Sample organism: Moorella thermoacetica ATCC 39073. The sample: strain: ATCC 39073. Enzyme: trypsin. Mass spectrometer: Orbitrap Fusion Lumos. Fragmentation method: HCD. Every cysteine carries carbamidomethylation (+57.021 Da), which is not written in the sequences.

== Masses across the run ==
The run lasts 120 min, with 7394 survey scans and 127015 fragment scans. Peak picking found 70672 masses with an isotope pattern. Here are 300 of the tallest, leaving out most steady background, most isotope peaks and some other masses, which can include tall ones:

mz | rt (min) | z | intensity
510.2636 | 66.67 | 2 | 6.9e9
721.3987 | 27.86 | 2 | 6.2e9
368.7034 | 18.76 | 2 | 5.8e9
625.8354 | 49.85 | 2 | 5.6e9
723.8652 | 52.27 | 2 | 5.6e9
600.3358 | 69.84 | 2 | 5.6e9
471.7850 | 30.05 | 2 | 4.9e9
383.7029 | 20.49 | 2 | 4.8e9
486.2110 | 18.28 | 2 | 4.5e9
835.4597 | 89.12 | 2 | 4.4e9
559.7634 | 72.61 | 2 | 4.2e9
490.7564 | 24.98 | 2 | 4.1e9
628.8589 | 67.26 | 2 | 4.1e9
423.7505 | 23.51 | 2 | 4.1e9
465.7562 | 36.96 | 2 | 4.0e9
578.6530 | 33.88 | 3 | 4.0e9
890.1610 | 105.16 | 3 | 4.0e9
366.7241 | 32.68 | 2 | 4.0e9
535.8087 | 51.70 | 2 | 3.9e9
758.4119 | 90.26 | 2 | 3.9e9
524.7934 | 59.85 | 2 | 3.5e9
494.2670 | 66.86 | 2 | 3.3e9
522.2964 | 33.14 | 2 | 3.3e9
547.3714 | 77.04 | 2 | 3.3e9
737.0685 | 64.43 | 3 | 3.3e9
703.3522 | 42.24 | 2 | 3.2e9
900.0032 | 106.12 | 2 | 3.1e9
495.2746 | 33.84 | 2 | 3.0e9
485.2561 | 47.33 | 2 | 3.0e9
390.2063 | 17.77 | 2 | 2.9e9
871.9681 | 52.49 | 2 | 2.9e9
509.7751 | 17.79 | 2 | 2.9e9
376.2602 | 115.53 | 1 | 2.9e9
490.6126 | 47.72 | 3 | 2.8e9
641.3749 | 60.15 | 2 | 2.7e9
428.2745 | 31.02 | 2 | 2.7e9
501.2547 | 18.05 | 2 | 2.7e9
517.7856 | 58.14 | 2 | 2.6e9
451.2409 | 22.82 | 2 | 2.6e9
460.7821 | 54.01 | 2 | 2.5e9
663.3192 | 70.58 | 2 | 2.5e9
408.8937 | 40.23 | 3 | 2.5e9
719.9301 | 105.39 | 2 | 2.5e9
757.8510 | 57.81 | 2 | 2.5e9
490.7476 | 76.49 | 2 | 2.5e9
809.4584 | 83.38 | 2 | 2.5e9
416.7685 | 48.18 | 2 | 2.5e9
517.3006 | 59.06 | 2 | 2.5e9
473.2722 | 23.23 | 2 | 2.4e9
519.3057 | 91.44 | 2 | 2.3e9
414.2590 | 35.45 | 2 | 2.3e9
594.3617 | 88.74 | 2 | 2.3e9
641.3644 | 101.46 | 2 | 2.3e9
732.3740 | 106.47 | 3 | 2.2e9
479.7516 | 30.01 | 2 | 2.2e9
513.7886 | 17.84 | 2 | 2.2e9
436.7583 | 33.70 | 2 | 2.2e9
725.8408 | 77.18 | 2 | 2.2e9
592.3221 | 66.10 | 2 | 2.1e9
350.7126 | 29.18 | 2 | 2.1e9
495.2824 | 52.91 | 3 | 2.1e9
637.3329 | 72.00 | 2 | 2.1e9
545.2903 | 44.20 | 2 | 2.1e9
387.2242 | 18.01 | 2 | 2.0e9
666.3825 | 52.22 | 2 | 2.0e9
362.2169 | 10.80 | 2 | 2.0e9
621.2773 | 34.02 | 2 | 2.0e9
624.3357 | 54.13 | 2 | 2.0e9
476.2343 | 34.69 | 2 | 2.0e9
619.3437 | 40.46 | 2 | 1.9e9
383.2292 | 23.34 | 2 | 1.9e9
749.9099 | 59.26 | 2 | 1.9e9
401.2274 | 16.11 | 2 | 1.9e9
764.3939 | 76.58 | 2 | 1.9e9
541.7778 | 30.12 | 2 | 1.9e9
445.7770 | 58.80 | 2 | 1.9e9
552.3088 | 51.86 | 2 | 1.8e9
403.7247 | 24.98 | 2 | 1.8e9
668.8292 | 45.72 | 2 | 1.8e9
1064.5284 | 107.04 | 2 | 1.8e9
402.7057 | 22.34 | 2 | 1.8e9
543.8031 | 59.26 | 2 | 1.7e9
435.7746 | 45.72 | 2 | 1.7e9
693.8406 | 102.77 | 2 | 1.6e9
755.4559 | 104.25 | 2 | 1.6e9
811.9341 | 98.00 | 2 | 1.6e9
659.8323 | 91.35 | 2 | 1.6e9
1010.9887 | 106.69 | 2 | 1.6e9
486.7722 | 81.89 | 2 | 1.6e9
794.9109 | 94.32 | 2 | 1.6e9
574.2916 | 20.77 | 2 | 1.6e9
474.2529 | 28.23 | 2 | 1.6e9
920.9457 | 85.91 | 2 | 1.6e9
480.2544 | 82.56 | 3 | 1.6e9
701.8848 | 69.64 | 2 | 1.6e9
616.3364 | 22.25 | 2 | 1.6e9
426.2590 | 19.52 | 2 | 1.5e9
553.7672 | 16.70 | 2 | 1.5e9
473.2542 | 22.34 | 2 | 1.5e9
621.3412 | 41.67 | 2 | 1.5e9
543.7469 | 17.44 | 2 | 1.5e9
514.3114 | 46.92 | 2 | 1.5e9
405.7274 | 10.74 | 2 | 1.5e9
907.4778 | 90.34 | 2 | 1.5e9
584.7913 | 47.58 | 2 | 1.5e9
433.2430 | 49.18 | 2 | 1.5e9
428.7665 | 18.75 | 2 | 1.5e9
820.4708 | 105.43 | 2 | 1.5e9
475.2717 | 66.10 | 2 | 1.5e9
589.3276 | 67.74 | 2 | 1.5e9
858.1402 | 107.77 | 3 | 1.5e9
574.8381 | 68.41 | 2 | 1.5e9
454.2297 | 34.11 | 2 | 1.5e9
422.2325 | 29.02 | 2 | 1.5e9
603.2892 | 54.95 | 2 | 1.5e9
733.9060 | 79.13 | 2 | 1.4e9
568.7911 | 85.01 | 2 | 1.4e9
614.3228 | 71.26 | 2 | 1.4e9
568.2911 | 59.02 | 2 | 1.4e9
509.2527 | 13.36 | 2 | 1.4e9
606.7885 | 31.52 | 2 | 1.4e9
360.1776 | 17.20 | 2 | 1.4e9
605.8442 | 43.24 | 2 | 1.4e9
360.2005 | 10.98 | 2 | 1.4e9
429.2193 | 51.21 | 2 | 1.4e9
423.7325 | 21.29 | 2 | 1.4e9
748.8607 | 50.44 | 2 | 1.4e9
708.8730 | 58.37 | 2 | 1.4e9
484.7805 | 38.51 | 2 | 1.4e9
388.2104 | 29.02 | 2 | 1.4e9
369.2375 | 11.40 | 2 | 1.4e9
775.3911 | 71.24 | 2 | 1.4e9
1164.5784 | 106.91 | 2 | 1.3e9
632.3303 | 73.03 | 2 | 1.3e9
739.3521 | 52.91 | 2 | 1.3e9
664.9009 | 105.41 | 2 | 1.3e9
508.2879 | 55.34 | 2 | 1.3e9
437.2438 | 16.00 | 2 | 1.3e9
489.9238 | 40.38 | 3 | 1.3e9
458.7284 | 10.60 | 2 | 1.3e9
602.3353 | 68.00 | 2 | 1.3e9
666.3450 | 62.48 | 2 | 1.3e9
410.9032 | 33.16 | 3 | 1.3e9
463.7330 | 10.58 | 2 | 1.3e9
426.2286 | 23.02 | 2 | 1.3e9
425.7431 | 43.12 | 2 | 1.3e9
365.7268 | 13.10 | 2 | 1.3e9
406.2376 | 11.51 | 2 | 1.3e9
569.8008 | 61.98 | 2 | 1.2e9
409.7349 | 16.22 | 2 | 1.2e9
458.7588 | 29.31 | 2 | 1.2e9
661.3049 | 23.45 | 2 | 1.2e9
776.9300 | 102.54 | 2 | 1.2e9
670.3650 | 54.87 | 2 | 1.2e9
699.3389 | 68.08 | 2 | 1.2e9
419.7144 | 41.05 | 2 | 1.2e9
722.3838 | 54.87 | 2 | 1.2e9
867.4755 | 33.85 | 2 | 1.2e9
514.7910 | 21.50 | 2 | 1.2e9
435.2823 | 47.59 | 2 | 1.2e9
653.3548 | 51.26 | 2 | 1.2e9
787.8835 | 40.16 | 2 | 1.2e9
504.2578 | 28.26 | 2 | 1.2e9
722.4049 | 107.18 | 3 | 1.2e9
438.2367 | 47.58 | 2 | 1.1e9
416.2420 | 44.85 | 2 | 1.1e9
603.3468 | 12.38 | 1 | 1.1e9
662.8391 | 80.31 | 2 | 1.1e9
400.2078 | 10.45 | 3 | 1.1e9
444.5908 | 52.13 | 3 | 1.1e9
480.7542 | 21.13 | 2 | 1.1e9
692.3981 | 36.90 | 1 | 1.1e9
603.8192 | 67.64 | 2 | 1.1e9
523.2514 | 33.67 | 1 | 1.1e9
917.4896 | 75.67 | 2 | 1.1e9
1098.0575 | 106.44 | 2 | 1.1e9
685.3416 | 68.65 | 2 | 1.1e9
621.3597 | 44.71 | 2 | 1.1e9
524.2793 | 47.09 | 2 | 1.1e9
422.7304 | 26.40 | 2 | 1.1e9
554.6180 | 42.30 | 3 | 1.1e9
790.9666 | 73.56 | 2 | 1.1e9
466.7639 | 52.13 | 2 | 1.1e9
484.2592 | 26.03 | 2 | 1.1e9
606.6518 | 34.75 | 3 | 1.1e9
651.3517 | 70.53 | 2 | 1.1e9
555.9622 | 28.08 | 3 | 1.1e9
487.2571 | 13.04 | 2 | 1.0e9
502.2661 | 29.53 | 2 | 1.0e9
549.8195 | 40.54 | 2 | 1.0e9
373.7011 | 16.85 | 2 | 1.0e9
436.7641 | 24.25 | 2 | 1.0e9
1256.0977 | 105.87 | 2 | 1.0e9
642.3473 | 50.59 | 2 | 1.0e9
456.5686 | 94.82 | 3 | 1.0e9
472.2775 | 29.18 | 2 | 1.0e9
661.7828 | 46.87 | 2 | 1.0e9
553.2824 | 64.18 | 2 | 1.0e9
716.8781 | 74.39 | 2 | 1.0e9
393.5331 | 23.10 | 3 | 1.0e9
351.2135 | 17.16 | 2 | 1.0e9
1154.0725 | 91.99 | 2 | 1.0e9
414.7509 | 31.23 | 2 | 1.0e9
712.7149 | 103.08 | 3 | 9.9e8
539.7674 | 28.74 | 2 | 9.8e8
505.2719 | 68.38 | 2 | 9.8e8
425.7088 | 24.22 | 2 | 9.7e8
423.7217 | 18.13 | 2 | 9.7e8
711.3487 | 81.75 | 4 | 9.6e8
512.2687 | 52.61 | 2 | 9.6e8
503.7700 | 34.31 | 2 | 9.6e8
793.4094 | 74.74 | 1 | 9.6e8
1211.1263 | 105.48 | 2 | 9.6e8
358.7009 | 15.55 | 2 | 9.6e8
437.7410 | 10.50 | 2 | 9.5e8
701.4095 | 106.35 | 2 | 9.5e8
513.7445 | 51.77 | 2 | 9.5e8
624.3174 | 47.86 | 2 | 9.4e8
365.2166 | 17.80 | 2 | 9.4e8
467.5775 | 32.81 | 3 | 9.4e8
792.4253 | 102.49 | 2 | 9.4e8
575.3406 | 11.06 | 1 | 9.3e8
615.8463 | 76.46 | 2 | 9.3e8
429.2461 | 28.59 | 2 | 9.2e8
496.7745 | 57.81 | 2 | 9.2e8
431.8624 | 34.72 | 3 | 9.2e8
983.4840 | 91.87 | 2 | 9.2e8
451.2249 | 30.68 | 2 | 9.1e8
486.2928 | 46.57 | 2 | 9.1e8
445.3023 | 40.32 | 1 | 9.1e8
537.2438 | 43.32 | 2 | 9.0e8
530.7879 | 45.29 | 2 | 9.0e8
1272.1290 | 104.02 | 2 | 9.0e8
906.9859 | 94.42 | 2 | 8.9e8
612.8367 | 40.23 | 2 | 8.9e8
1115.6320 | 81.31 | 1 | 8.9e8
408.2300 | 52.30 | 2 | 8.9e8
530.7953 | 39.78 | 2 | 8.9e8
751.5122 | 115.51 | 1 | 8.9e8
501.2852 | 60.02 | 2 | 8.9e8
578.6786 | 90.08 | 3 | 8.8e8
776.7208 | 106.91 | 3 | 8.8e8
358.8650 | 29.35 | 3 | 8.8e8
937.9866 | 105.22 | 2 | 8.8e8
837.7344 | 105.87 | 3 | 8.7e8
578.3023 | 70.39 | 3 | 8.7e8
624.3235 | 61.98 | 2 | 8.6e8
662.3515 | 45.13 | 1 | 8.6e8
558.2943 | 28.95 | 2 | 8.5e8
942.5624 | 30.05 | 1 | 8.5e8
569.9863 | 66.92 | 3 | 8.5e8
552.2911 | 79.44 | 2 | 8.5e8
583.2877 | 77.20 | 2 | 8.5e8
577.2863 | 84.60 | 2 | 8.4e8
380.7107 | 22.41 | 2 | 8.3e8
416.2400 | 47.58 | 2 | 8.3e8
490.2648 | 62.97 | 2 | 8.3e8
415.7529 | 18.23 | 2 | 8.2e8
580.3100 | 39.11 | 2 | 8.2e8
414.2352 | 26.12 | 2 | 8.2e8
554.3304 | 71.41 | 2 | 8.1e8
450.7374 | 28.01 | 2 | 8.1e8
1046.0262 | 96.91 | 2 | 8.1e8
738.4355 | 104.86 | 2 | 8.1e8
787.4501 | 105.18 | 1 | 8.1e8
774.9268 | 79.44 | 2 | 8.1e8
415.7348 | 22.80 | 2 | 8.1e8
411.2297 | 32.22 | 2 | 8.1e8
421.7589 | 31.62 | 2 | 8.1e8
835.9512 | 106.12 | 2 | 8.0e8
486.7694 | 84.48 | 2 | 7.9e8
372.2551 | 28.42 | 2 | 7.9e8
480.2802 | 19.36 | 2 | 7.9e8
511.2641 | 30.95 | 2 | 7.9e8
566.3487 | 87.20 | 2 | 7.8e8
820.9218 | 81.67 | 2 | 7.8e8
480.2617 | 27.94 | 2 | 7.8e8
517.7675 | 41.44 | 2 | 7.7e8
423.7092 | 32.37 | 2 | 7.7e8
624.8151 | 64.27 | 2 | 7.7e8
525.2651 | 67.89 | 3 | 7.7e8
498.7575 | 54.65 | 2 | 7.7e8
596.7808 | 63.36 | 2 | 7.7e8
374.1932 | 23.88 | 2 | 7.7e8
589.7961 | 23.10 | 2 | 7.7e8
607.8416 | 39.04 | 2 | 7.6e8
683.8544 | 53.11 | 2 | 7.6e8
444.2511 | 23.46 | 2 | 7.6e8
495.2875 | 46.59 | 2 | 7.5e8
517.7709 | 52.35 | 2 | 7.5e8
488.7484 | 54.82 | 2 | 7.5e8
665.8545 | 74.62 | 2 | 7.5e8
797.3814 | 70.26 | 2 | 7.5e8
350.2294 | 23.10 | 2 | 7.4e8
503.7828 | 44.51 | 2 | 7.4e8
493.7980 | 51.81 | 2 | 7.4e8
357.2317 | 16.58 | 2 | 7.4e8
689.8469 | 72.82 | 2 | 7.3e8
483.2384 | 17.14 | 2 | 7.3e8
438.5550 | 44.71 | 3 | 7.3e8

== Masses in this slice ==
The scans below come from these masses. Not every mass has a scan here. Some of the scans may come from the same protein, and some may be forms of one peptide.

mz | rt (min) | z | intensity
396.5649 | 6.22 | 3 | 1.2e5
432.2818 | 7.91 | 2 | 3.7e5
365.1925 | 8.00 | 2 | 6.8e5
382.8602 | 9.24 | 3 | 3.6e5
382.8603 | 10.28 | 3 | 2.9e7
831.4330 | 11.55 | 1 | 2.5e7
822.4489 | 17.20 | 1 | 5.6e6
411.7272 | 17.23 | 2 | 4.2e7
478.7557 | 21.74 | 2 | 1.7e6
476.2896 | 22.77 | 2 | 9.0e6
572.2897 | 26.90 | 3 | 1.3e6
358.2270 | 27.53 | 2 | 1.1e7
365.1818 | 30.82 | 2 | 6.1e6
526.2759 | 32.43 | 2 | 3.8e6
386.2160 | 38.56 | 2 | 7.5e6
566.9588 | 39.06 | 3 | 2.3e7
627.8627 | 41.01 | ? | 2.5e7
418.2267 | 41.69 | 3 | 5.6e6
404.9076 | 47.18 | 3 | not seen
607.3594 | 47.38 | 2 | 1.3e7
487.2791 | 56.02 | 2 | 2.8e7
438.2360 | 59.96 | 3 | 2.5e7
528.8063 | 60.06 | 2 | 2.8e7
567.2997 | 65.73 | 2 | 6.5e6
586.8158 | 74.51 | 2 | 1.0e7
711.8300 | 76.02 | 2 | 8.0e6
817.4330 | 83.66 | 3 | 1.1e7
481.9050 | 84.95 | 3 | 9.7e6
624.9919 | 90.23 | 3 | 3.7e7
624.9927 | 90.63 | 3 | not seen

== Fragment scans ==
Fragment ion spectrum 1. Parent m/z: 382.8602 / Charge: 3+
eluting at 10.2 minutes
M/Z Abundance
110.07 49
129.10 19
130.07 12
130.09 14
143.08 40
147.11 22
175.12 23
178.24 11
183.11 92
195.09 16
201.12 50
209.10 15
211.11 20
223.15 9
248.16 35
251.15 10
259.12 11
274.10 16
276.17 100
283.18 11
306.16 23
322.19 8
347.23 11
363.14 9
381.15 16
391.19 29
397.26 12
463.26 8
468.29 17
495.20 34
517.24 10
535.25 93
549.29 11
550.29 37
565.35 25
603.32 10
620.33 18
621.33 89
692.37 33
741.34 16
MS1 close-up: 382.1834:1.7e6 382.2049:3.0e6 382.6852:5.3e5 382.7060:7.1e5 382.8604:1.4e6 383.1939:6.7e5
Proposed peptide: HGEGNSPAHIK 99%
From: Secondary thiamine-phosphate synthase enzyme (Moth_1494, Q2RID6)
Peak labels:
- 110.07: immonium H
- 129.10: y1-H2O
- 130.09: y1-NH3
- 147.11: y1
- 195.09: b2
- 283.18: y5++
- 306.16: int PAH
- 322.19: int AHI
- 363.14: b4-H2O
- 381.15: b4
- 397.26: y3
- 468.29: y4
- 495.20: b5
- 565.35: y5

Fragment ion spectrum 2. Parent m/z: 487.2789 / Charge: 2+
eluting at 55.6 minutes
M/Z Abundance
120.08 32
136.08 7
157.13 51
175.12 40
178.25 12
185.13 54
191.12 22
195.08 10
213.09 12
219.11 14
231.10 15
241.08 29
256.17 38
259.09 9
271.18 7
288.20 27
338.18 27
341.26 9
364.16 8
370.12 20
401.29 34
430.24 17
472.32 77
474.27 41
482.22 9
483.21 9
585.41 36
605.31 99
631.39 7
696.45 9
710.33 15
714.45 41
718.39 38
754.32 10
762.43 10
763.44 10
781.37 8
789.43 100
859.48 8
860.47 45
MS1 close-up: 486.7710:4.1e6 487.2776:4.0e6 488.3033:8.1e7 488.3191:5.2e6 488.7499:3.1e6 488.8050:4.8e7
Proposed peptide: LAAIMGLER 98%
From: Cobyric acid synthase (cobQ, Q2RJH7)
Peak labels:
- 157.13: a2
- 175.12: y1
- 185.13: b2
- 256.17: b3
- 474.27: y4
- 605.31: y5
- 718.39: y6
- 789.43: y7
- 860.47: y8

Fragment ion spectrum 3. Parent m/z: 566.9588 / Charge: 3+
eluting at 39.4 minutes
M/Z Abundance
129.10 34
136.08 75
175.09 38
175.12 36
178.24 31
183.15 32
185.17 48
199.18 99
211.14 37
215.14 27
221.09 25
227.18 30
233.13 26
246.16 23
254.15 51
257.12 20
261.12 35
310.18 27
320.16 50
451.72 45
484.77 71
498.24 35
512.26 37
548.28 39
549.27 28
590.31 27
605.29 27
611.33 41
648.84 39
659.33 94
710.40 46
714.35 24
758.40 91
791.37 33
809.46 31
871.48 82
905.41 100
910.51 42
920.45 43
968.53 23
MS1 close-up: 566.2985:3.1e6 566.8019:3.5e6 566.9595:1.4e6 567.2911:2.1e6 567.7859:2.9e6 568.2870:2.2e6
Proposed peptide: ASLMGSNQTVVIHEGR 99%
From: Secondary thiamine-phosphate synthase enzyme (Moth_1494, Q2RID6)
Peak labels:
- 175.12: y1
- 254.15: b3-H2O
- 498.24: y4
- 611.33: y5
- 648.84: y12++
- 710.40: y6
- 714.35: y13++
- 809.46: y7
- 910.51: y8

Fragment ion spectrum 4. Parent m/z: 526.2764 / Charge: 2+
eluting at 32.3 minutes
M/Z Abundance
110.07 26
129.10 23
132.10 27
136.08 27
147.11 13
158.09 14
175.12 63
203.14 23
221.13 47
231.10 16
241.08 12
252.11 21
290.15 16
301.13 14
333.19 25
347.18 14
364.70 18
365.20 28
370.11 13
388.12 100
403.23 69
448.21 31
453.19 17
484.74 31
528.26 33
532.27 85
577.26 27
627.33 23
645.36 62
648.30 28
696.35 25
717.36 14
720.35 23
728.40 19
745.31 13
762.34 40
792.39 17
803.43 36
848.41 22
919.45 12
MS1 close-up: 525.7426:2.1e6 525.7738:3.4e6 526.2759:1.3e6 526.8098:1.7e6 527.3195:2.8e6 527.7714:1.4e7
Proposed peptide: TFDLQTQAK 45% or LYELEVER selected as M+1 25%
More than one peptide fits the precursor and some of the fragments.
From: Secondary thiamine-phosphate synthase enzyme (Moth_1494, Q2RID6), if the peptide is right
Peak labels (top candidate):
- 129.10: y1-H2O
- 147.11: y1
- 221.13: a2
- 803.43: y7

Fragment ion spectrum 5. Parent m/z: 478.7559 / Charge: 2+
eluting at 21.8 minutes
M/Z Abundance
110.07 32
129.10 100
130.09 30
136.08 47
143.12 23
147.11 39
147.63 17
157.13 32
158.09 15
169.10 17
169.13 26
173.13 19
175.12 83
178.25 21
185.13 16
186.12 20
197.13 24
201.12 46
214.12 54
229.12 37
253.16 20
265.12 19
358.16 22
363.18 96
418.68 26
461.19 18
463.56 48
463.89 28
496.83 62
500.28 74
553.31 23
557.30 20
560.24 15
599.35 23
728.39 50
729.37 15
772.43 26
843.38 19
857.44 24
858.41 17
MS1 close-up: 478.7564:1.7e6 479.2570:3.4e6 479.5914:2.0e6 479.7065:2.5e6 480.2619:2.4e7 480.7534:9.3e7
Proposed peptide: VEEVPVER 99%
From: Putative serine protein kinase, PrkA (Moth_0510, Q2RL49)
Peak labels:
- 158.09: y1-NH3
- 175.12: y1
- 201.12: a2
- 229.12: b2
- 358.16: b3
- 500.28: y4
- 599.35: y5
- 728.39: y6
- 857.44: y7

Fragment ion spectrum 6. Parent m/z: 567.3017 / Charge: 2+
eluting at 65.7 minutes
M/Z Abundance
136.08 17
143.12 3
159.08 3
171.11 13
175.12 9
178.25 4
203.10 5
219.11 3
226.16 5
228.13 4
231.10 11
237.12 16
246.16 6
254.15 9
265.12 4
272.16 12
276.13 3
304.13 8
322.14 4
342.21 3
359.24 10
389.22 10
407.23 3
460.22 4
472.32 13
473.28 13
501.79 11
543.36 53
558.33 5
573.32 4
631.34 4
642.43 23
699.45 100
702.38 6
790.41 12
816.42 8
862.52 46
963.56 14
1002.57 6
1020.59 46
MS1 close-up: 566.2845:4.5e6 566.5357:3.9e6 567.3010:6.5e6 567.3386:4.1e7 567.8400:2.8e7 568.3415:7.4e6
Proposed peptide: GFINEVVEAR 70%
From: Uncharacterized protein (Moth_1666, Q2RHX1), if the peptide is right
Peak labels:
- 175.12: y1
- 246.16: y2
- 702.38: y6
- 816.42: y7
Probable co-eluting peptide: IGTYGVAILAR [z=2] - b2 171.11, b3 272.16, y3 359.24, y4 472.32, y5 543.36, y6 642.43, y7 699.45, y8 862.52, y9 963.56, y10 1020.59

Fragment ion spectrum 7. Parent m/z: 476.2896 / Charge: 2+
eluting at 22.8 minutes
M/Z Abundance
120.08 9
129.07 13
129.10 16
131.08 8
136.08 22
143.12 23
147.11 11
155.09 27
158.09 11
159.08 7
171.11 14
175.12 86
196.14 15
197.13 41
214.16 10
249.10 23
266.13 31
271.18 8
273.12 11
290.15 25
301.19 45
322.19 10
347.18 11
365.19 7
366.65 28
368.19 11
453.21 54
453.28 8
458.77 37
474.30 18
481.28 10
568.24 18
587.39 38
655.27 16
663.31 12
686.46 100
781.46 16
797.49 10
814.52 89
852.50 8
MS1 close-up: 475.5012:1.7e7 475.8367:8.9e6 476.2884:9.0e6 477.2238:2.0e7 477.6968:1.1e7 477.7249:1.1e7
Proposed peptide: HQVISVLR 99%
From: Cobyric acid synthase (cobQ, Q2RJH7)
Peak labels:
- 158.09: y1-NH3
- 175.12: y1
- 249.10: b2-NH3
- 266.13: b2
- 271.18: y2-NH3
- 347.18: b3-H2O
- 365.19: b3
- 474.30: y4
- 587.39: y5
- 686.46: y6
- 797.49: y7-NH3
- 814.52: y7

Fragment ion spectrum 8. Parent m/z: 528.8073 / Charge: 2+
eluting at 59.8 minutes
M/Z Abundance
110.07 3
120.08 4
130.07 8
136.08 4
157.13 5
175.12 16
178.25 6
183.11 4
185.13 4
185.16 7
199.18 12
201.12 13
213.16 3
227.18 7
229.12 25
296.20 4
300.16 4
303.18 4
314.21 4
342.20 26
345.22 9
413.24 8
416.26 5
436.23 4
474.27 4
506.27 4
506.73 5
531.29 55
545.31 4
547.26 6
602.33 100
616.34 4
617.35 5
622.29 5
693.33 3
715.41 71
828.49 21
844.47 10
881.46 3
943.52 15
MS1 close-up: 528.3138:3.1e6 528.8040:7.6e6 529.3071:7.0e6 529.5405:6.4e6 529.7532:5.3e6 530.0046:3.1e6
Proposed peptide: LDILAGEVAR 99%
From: Cobyric acid synthase (cobQ, Q2RJH7)
Peak labels:
- 157.13: int LA-CO
- 175.12: y1
- 185.13: int LA
- 199.18: int IL-CO
- 201.12: a2
- 227.18: int IL
- 229.12: b2
- 300.16: int EVA
- 314.21: a3
- 342.20: b3
- 345.22: y3
- 413.24: int DILA
- 474.27: y4
- 531.29: y5
- 602.33: y6
- 715.41: y7
- 828.49: y8
- 943.52: y9

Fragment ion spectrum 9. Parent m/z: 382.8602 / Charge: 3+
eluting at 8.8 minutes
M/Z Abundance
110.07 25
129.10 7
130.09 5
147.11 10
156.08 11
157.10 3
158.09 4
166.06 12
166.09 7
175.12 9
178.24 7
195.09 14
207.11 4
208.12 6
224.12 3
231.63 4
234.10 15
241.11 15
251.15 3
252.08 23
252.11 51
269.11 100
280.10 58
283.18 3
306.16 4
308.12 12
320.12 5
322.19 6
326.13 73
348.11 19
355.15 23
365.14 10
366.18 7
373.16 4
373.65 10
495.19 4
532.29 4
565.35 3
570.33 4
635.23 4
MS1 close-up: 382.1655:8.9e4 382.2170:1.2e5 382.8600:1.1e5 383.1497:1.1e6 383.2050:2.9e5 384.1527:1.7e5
Same precursor as scan 1. The peaks in common include that scan's b2, b5, y1, y5 and y5++.
Proposed peptide: HGEGNSPAHIK 90%
From: Secondary thiamine-phosphate synthase enzyme (Moth_1494, Q2RID6)
Peak labels:
- 110.07: immonium H
- 129.10: y1-H2O
- 130.09: y1-NH3
- 147.11: y1
- 195.09: b2
- 283.18: y5++
- 495.19: b5
- 565.35: y5

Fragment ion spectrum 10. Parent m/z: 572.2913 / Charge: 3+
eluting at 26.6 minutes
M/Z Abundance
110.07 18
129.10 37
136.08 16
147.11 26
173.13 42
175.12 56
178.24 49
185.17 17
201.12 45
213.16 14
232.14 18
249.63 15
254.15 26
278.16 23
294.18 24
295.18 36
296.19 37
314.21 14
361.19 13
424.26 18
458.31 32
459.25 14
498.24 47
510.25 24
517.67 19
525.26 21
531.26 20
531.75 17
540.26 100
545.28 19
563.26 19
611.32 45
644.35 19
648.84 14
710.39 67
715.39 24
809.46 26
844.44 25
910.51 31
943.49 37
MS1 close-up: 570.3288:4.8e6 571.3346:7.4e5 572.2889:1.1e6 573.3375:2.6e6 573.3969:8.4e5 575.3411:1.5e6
Relative to scan 3, the neutral mass is about 16.00 Da heavier. Recurring here: scan 3's y1, y4, y5, y6, y7, y8 and y12++.
Proposed peptide: ASLM[+15.9949]GSNQTVVIHEGR 99%
From: Secondary thiamine-phosphate synthase enzyme (Moth_1494, Q2RID6)
Peak labels:
- 110.07: immonium H
- 175.12: y1
- 232.14: y2
- 249.63: y4++
- 254.15: b3-H2O
- 361.19: y3
- 498.24: y4
- 563.26: b6
- 611.32: y5
- 648.84: y12++
- 710.39: y6
- 809.46: y7
- 910.51: y8

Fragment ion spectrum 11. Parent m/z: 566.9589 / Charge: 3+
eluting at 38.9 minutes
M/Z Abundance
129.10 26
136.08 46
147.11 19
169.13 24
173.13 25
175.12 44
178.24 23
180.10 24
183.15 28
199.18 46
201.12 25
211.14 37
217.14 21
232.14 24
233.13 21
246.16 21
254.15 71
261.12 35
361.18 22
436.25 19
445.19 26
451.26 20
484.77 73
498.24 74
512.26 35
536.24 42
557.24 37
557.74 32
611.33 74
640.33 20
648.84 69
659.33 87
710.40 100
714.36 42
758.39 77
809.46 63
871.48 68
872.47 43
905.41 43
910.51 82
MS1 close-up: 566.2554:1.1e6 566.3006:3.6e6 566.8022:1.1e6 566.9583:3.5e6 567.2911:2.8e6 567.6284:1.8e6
Same precursor as scan 3. Recurring here: that scan's y1, y4, y5, y6, y7, y8, y12++ and y13++.
Proposed peptide: ASLMGSNQTVVIHEGR 99%
From: Secondary thiamine-phosphate synthase enzyme (Moth_1494, Q2RID6)
Peak labels:
- 173.13: int SL-CO
- 175.12: y1
- 201.12: int SL
- 232.14: y2
- 254.15: b3-H2O
- 361.18: y3
- 498.24: y4
- 611.33: y5
- 640.33: y12-NH3++
- 648.84: y12++
- 710.40: y6
- 714.36: y13++
- 809.46: y7
- 910.51: y8

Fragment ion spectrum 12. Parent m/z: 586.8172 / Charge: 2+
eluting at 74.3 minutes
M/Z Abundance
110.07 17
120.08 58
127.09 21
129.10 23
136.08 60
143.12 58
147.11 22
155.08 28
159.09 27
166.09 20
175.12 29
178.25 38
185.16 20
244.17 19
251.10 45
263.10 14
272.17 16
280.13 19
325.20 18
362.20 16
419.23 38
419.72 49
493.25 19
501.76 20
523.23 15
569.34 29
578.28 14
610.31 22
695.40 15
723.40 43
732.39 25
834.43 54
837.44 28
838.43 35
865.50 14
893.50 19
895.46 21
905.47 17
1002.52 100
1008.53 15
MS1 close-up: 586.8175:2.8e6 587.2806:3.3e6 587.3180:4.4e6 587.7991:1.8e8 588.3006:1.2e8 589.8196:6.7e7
Proposed peptide: GLPARPGMLNF 98%
From: Cobyric acid synthase (cobQ, Q2RJH7)
Peak labels:
- 120.08: immonium F
- 143.12: a2
- 166.09: y1
- 263.10: y2-NH3
- 280.13: y2
- 325.20: b7++
- 493.25: y9-NH3++
- 501.76: y9++
- 834.43: y7
- 893.50: b9
- 905.47: y8
- 1002.52: y9

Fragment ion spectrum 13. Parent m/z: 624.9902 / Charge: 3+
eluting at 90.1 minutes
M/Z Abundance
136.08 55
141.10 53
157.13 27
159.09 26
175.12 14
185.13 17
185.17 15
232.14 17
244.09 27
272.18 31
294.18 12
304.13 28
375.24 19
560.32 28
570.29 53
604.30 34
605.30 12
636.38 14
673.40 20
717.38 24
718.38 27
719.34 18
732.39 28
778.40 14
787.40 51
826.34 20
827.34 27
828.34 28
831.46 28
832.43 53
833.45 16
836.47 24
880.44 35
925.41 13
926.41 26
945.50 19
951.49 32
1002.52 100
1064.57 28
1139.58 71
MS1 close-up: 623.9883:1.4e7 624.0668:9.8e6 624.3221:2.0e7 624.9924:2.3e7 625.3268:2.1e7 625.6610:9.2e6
Proposed peptide: IWGTYIHGILDNDSLR 99%
From: Cobyric acid synthase (cobQ, Q2RJH7)
Peak labels:
- 136.08: immonium Y
- 159.09: immonium W
- 175.12: y1
- 272.18: a2
- 375.24: y3
- 570.29: y10++
- 604.30: y5
- 719.34: y6
- 778.40: y14-H2O++
- 787.40: y14++
- 880.44: y15++
- 945.50: y8
- 1002.52: y9
- 1139.58: y10
Probable co-eluting peptide: MHEDIAEVLVSAADIQK [z=3] - y7 732.39, b7 826.34, y8 831.46, b8 925.41

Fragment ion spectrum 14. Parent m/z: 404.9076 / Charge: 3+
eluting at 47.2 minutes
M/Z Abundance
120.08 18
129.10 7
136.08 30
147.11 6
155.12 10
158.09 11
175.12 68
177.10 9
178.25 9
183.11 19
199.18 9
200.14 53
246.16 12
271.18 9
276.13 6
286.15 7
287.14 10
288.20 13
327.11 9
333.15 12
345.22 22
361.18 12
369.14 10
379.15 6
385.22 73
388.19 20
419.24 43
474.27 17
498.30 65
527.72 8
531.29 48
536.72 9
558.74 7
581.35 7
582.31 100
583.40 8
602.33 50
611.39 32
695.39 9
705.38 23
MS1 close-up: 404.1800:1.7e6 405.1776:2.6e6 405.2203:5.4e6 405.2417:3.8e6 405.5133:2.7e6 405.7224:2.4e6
Relative to scan 8, the neutral mass is about 156.10 Da heavier. Shared peaks include that scan's y1, y3, y4, y5 and y6. Moved by the same mass: that scan's b2 to 385.22 (b3 here), b3 to 498.30 (b4 here).
Proposed peptide: RLDILAGEVAR 99%
From: Cobyric acid synthase (cobQ, Q2RJH7)
Peak labels:
- 158.09: y1-NH3
- 175.12: y1
- 246.16: y2
- 345.22: y3
- 385.22: b3
- 474.27: y4
- 498.30: b4
- 531.29: y5
- 583.40: a5
- 602.33: y6
- 611.39: b5

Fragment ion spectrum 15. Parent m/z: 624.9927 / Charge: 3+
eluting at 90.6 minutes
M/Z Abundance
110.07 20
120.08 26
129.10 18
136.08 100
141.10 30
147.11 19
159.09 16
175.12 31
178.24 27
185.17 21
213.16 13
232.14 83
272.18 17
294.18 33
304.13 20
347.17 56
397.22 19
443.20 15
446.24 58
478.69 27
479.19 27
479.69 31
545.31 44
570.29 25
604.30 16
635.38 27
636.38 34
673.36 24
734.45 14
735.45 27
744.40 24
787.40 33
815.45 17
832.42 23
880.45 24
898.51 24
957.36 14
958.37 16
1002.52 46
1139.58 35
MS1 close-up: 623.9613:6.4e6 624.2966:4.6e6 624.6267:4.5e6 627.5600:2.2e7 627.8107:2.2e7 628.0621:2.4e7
Same precursor as scan 13. Recurring here: that scan's y1, y5, y9, y10, y10++, y14++ and y15++.
Proposed peptide: IWGTYIHGILDNDSLR 90%
From: Cobyric acid synthase (cobQ, Q2RJH7)
Peak labels:
- 110.07: immonium H
- 136.08: immonium Y
- 159.09: immonium W
- 175.12: y1
- 272.18: a2
- 570.29: y10++
- 604.30: y5
- 787.40: y14++
- 832.42: y7
- 880.45: y15++
- 1002.52: y9
- 1139.58: y10

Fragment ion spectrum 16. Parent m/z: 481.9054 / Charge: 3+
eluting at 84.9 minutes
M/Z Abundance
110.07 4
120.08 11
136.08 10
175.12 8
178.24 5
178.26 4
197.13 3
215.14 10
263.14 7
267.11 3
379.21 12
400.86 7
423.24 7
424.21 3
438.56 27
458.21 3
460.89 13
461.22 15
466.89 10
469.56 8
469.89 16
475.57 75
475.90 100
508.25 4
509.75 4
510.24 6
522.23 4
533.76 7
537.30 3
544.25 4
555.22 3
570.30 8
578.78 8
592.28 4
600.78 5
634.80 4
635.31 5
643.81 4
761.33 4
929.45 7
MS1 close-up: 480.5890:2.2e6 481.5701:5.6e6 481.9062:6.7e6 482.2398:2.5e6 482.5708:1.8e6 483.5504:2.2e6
Proposed peptide: LTYHDMLFTFR 90%
From: Uncharacterized protein (Moth_1666, Q2RHX1)
Peak labels:
- 110.07: immonium H
- 120.08: immonium F
- 136.08: immonium Y
- 175.12: y1
- 197.13: b2-H2O
- 215.14: b2
- 423.24: y3
- 533.76: y8++
- 570.30: y4
- 635.31: b10++
- 761.33: b6
- 929.45: y7

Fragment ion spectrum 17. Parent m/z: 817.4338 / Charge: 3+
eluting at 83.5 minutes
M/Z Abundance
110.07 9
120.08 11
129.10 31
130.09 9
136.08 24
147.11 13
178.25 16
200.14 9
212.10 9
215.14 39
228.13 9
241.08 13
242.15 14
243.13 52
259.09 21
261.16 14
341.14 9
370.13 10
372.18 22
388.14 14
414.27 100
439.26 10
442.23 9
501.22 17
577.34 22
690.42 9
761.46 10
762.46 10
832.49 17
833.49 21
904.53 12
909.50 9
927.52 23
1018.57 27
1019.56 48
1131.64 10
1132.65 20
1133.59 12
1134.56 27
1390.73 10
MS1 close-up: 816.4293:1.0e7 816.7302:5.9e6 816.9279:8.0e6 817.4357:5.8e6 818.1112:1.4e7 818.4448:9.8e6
Proposed peptide: unidentified
Some peaks fit a peptide that may have been co-isolated: IEEELDAAALYPGLK [z=2] - y1 147.11, b2 243.13, b3 372.18, y4 414.27, b4 501.22, y5 577.34, y6 690.42, y7 761.46, y8 832.49, y11 1131.64

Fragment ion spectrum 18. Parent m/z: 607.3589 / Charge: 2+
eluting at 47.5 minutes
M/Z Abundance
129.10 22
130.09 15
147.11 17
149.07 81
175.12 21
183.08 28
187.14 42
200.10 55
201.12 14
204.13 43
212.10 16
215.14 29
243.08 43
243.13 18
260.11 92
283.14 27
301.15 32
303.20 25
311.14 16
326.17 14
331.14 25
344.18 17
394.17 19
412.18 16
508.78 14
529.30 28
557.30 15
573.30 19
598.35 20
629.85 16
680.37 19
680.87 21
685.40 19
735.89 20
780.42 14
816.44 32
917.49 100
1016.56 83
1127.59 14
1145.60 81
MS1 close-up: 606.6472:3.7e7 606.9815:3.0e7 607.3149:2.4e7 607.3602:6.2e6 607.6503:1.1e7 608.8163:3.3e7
Proposed peptide: RLDILAGEVAR selected as M+1 35%
From: Cobyric acid synthase (cobQ, Q2RJH7), if the peptide is right
Peak labels:
- 175.12: y1
- 598.35: parent-NH3++

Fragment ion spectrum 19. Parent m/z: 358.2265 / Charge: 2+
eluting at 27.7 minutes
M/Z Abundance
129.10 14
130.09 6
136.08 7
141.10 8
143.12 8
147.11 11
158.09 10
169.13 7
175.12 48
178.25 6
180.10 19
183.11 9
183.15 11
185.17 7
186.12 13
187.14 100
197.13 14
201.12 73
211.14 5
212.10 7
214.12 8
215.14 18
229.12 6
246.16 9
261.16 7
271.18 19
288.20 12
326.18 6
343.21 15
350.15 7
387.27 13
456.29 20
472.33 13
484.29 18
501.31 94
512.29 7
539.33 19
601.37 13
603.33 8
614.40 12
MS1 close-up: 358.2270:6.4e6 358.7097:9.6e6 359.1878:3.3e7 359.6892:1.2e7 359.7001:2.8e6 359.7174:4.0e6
Proposed peptide: none found

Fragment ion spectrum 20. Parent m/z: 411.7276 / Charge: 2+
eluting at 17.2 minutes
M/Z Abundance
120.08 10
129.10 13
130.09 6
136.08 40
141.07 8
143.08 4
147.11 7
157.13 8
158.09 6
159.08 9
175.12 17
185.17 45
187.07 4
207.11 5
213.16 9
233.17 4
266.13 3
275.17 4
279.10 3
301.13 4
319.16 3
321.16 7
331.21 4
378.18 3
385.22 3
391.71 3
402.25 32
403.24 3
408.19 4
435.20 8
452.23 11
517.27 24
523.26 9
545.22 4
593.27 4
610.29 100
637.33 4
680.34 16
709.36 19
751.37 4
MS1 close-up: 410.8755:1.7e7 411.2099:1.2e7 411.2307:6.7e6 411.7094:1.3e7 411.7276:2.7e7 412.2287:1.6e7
Proposed peptide: IVSAGGYR 99%
From: Secondary thiamine-phosphate synthase enzyme (Moth_1494, Q2RID6)
Peak labels:
- 136.08: immonium Y
- 141.07: int SA-H2O
- 158.09: y1-NH3
- 159.08: int SA
- 175.12: y1
- 185.17: a2
- 213.16: b2
- 321.16: y2-NH3
- 378.18: y3-NH3
- 435.20: y4-NH3
- 452.23: y4
- 523.26: y5
- 593.27: y6-NH3
- 610.29: y6
- 709.36: y7
Probable co-eluting peptide: AAYDAGVR [z=2] - b2 143.08, y3 331.21, y4 402.25, y5 517.27, y6 680.34, y7 751.37

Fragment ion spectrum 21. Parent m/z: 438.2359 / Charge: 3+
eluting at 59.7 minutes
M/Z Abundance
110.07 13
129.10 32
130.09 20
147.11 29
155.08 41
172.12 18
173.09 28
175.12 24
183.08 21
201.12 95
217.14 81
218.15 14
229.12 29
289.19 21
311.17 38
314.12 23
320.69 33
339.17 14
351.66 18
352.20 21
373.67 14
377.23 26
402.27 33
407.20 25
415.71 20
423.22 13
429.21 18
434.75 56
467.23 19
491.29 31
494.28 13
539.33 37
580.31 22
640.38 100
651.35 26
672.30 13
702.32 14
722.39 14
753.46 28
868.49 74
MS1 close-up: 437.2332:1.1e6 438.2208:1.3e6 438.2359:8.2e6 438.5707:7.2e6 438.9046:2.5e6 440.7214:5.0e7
Proposed peptide: EAMIDITHLAAK 99%
From: Secondary thiamine-phosphate synthase enzyme (Moth_1494, Q2RID6)
Peak labels:
- 110.07: immonium H
- 129.10: y1-H2O
- 130.09: y1-NH3
- 147.11: y1
- 173.09: a2
- 183.08: b2-H2O
- 201.12: y2-NH3
- 218.15: y2
- 229.12: int ID
- 289.19: y3
- 314.12: b3-H2O
- 320.69: y6++
- 352.20: int ITH
- 377.23: y7++
- 402.27: y4
- 434.75: y8++
- 467.23: int DITH
- 491.29: y9++
- 539.33: y5
- 640.38: y6
- 753.46: y7
- 868.49: y8

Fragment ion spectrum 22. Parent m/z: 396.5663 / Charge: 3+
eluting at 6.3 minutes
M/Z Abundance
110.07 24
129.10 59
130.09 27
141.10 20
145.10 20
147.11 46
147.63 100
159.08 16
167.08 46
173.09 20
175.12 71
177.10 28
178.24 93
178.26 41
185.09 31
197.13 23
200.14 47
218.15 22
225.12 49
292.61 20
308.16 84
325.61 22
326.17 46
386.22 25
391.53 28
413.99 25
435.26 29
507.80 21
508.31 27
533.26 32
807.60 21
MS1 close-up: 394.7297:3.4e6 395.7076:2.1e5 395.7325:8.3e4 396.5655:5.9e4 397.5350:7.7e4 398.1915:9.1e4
Proposed peptide: unassigned

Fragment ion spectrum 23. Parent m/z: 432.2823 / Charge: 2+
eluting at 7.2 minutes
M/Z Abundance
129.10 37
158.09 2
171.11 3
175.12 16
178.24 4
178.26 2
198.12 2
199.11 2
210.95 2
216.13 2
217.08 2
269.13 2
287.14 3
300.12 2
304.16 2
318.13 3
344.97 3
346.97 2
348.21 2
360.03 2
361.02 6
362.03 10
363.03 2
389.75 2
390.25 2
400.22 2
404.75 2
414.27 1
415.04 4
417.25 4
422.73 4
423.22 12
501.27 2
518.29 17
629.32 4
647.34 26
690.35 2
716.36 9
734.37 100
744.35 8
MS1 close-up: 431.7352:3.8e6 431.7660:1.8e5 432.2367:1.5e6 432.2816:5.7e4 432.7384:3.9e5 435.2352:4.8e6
Proposed peptide: not identified

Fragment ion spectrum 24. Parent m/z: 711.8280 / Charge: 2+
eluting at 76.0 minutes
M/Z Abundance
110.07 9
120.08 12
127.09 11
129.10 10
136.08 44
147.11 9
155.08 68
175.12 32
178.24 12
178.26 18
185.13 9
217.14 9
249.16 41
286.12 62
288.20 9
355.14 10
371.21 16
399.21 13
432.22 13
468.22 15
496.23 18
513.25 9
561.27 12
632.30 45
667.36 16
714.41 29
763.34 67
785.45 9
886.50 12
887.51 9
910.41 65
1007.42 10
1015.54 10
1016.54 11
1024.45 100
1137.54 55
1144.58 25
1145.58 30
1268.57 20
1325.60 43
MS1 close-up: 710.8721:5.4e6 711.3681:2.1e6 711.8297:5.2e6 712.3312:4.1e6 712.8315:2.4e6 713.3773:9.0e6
Proposed peptide: PGMLNFMAEQER 99%
From: Cobyric acid synthase (cobQ, Q2RJH7)
Peak labels:
- 120.08: immonium F
- 127.09: a2
- 155.08: b2
- 175.12: y1
- 286.12: b3
- 371.21: a4
- 399.21: b4
- 432.22: y3
- 496.23: b5-NH3
- 513.25: b5
- 561.27: y4
- 632.30: y5
- 763.34: y6
- 910.41: y7
- 1007.42: y8-NH3
- 1024.45: y8
- 1137.54: y9
- 1268.57: y10
- 1325.60: y11

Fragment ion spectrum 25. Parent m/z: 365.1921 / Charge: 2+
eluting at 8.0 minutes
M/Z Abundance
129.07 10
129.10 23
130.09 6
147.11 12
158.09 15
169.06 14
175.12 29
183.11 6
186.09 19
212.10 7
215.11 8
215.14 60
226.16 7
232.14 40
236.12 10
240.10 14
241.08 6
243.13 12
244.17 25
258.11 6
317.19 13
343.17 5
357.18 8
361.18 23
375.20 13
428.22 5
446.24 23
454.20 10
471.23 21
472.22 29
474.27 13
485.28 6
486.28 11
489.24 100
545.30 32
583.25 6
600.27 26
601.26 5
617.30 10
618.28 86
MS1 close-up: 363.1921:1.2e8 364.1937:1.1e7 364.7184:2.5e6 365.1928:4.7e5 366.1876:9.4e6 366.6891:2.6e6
Proposed peptide: unassigned

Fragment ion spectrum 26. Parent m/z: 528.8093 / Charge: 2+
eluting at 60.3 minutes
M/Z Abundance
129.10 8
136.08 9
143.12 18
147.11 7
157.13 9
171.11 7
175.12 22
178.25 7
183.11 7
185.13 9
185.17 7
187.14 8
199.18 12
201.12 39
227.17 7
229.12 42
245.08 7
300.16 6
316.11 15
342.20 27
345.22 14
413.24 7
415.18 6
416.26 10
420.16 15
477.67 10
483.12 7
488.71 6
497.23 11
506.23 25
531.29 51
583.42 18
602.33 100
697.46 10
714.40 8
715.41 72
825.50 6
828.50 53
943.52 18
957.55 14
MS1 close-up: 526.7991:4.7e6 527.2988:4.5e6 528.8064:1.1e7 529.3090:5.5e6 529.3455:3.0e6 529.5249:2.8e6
The same precursor as scan 8 and at about the same time. Shared peaks include scan 8's b3, y1, y3, y5, y6, y7, y8 and y9.
Proposed peptide: LDILAGEVAR 99%
From: Cobyric acid synthase (cobQ, Q2RJH7)
Peak labels:
- 143.12: int VA-CO
- 157.13: int LA-CO
- 171.11: int VA
- 175.12: y1
- 185.13: int LA
- 199.18: int IL-CO
- 201.12: a2
- 227.17: int IL
- 229.12: b2
- 300.16: int EVA
- 342.20: b3
- 345.22: y3
- 531.29: y5
- 602.33: y6
- 715.41: y7
- 828.50: y8
- 943.52: y9

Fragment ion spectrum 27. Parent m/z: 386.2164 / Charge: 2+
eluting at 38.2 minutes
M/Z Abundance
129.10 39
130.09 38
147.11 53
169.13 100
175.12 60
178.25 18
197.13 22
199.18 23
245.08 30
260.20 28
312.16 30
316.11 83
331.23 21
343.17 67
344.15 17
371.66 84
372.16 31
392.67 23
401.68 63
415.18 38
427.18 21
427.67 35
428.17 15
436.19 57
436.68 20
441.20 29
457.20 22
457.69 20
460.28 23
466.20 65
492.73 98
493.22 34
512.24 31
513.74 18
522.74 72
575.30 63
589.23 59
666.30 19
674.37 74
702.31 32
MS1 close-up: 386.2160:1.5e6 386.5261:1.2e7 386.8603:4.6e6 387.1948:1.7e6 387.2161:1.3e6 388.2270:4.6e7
Proposed peptide: DDLPALK 40%
From: Uroporphyrinogen decarboxylase (hemE_5, A0A1J5JLV6, Neomoorella thermoacetica), if the peptide is right
Peak labels:
- 129.10: y1-H2O
- 130.09: y1-NH3
- 147.11: y1
- 260.20: y2
- 331.23: y3
- 344.15: b3
- 441.20: b4
- 512.24: b5

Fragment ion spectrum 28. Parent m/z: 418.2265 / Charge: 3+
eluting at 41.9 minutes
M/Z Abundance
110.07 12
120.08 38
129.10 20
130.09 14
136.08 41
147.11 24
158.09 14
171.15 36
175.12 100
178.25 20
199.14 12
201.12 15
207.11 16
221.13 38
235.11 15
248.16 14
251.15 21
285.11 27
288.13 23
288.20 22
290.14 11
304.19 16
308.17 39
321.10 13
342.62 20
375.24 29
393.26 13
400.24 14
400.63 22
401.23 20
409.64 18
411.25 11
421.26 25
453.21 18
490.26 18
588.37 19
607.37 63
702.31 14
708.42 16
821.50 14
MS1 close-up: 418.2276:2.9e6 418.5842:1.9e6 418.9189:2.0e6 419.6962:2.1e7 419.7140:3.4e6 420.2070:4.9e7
Proposed peptide: IHGILDNDSLR 99%
From: Cobyric acid synthase (cobQ, Q2RJH7)
Peak labels:
- 110.07: immonium H
- 158.09: y1-NH3
- 175.12: y1
- 251.15: b2
- 288.20: y2
- 308.17: b3
- 375.24: y3
- 393.26: a4
- 421.26: b4
- 490.26: y4
- 702.31: y6-NH3

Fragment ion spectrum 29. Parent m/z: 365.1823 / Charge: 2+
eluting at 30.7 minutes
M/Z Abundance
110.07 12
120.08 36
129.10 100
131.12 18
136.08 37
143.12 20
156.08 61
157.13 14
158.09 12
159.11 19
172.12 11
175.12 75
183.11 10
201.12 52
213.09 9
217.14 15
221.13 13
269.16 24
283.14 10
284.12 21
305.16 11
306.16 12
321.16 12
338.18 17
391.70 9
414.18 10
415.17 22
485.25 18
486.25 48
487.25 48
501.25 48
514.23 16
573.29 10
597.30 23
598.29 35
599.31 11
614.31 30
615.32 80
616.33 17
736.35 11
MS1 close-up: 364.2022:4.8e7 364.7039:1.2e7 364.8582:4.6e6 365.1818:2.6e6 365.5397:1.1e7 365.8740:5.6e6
Proposed peptide: not identified

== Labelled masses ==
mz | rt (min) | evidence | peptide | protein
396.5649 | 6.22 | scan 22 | not assigned | -
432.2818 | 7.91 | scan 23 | not assigned | -
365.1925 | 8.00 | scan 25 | not assigned | -
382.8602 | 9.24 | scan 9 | HGEGNSPAHIK | Secondary thiamine-phosphate synthase enzyme (Q2RID6)
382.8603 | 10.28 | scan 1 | HGEGNSPAHIK | Secondary thiamine-phosphate synthase enzyme (Q2RID6)
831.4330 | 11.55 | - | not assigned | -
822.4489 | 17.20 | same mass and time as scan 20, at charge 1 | IVSAGGYR | Secondary thiamine-phosphate synthase enzyme (Q2RID6)
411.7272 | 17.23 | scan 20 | IVSAGGYR | Secondary thiamine-phosphate synthase enzyme (Q2RID6)
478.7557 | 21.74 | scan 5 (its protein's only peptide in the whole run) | VEEVPVER | Putative serine protein kinase, PrkA (Q2RL49) (rests on one peptide)
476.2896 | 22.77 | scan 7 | HQVISVLR | cobQ
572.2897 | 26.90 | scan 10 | ASLM[+15.9949]GSNQTVVIHEGR | Secondary thiamine-phosphate synthase enzyme (Q2RID6)
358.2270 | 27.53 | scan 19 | not assigned | -
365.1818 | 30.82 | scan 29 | not assigned | -
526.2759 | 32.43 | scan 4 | TFDLQTQAK (only a guess) | Secondary thiamine-phosphate synthase enzyme (Q2RID6), if the peptide is right
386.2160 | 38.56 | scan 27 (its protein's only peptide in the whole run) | DDLPALK (only a guess) | Uroporphyrinogen decarboxylase (A0A1J5JLV6), if the peptide is right (rests on one peptide)
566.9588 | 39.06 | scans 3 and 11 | ASLMGSNQTVVIHEGR | Secondary thiamine-phosphate synthase enzyme (Q2RID6)
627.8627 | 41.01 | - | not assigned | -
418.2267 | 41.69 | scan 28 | IHGILDNDSLR | cobQ
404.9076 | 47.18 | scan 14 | RLDILAGEVAR | cobQ
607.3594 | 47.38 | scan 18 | RLDILAGEVAR selected as M+1 (only a guess) | cobQ, if the peptide is right
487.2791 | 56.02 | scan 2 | LAAIMGLER | cobQ
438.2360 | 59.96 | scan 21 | EAMIDITHLAAK | Secondary thiamine-phosphate synthase enzyme (Q2RID6)
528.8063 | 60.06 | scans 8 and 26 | LDILAGEVAR | cobQ
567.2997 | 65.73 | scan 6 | GFINEVVEAR (uncertain) | Uncharacterized protein (Q2RHX1), if the peptide is right
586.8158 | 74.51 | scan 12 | GLPARPGMLNF | cobQ
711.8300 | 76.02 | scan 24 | PGMLNFMAEQER | cobQ
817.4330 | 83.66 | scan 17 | not assigned | -
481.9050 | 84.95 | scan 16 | LTYHDMLFTFR | Uncharacterized protein (Q2RHX1)
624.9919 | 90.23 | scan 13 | IWGTYIHGILDNDSLR | cobQ
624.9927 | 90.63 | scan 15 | IWGTYIHGILDNDSLR | cobQ

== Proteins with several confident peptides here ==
- Scans 1, 3, 9, 10, 11, 20 and 21: 4 peptides of Secondary thiamine-phosphate synthase enzyme (Moth_1494, Q2RID6). These scans cover residues 13-24 and 68-102 of its 131 residues. Scan 4 may belong here too.
- Scans 2, 7, 8, 12, 13, 14, 15, 24, 26 and 28: 8 peptides of Cobyric acid synthase (cobQ, Q2RJH7). These scans cover residues 439-462, 466-493 and 500-508 of its 517 residues. Scan 18 may belong here too.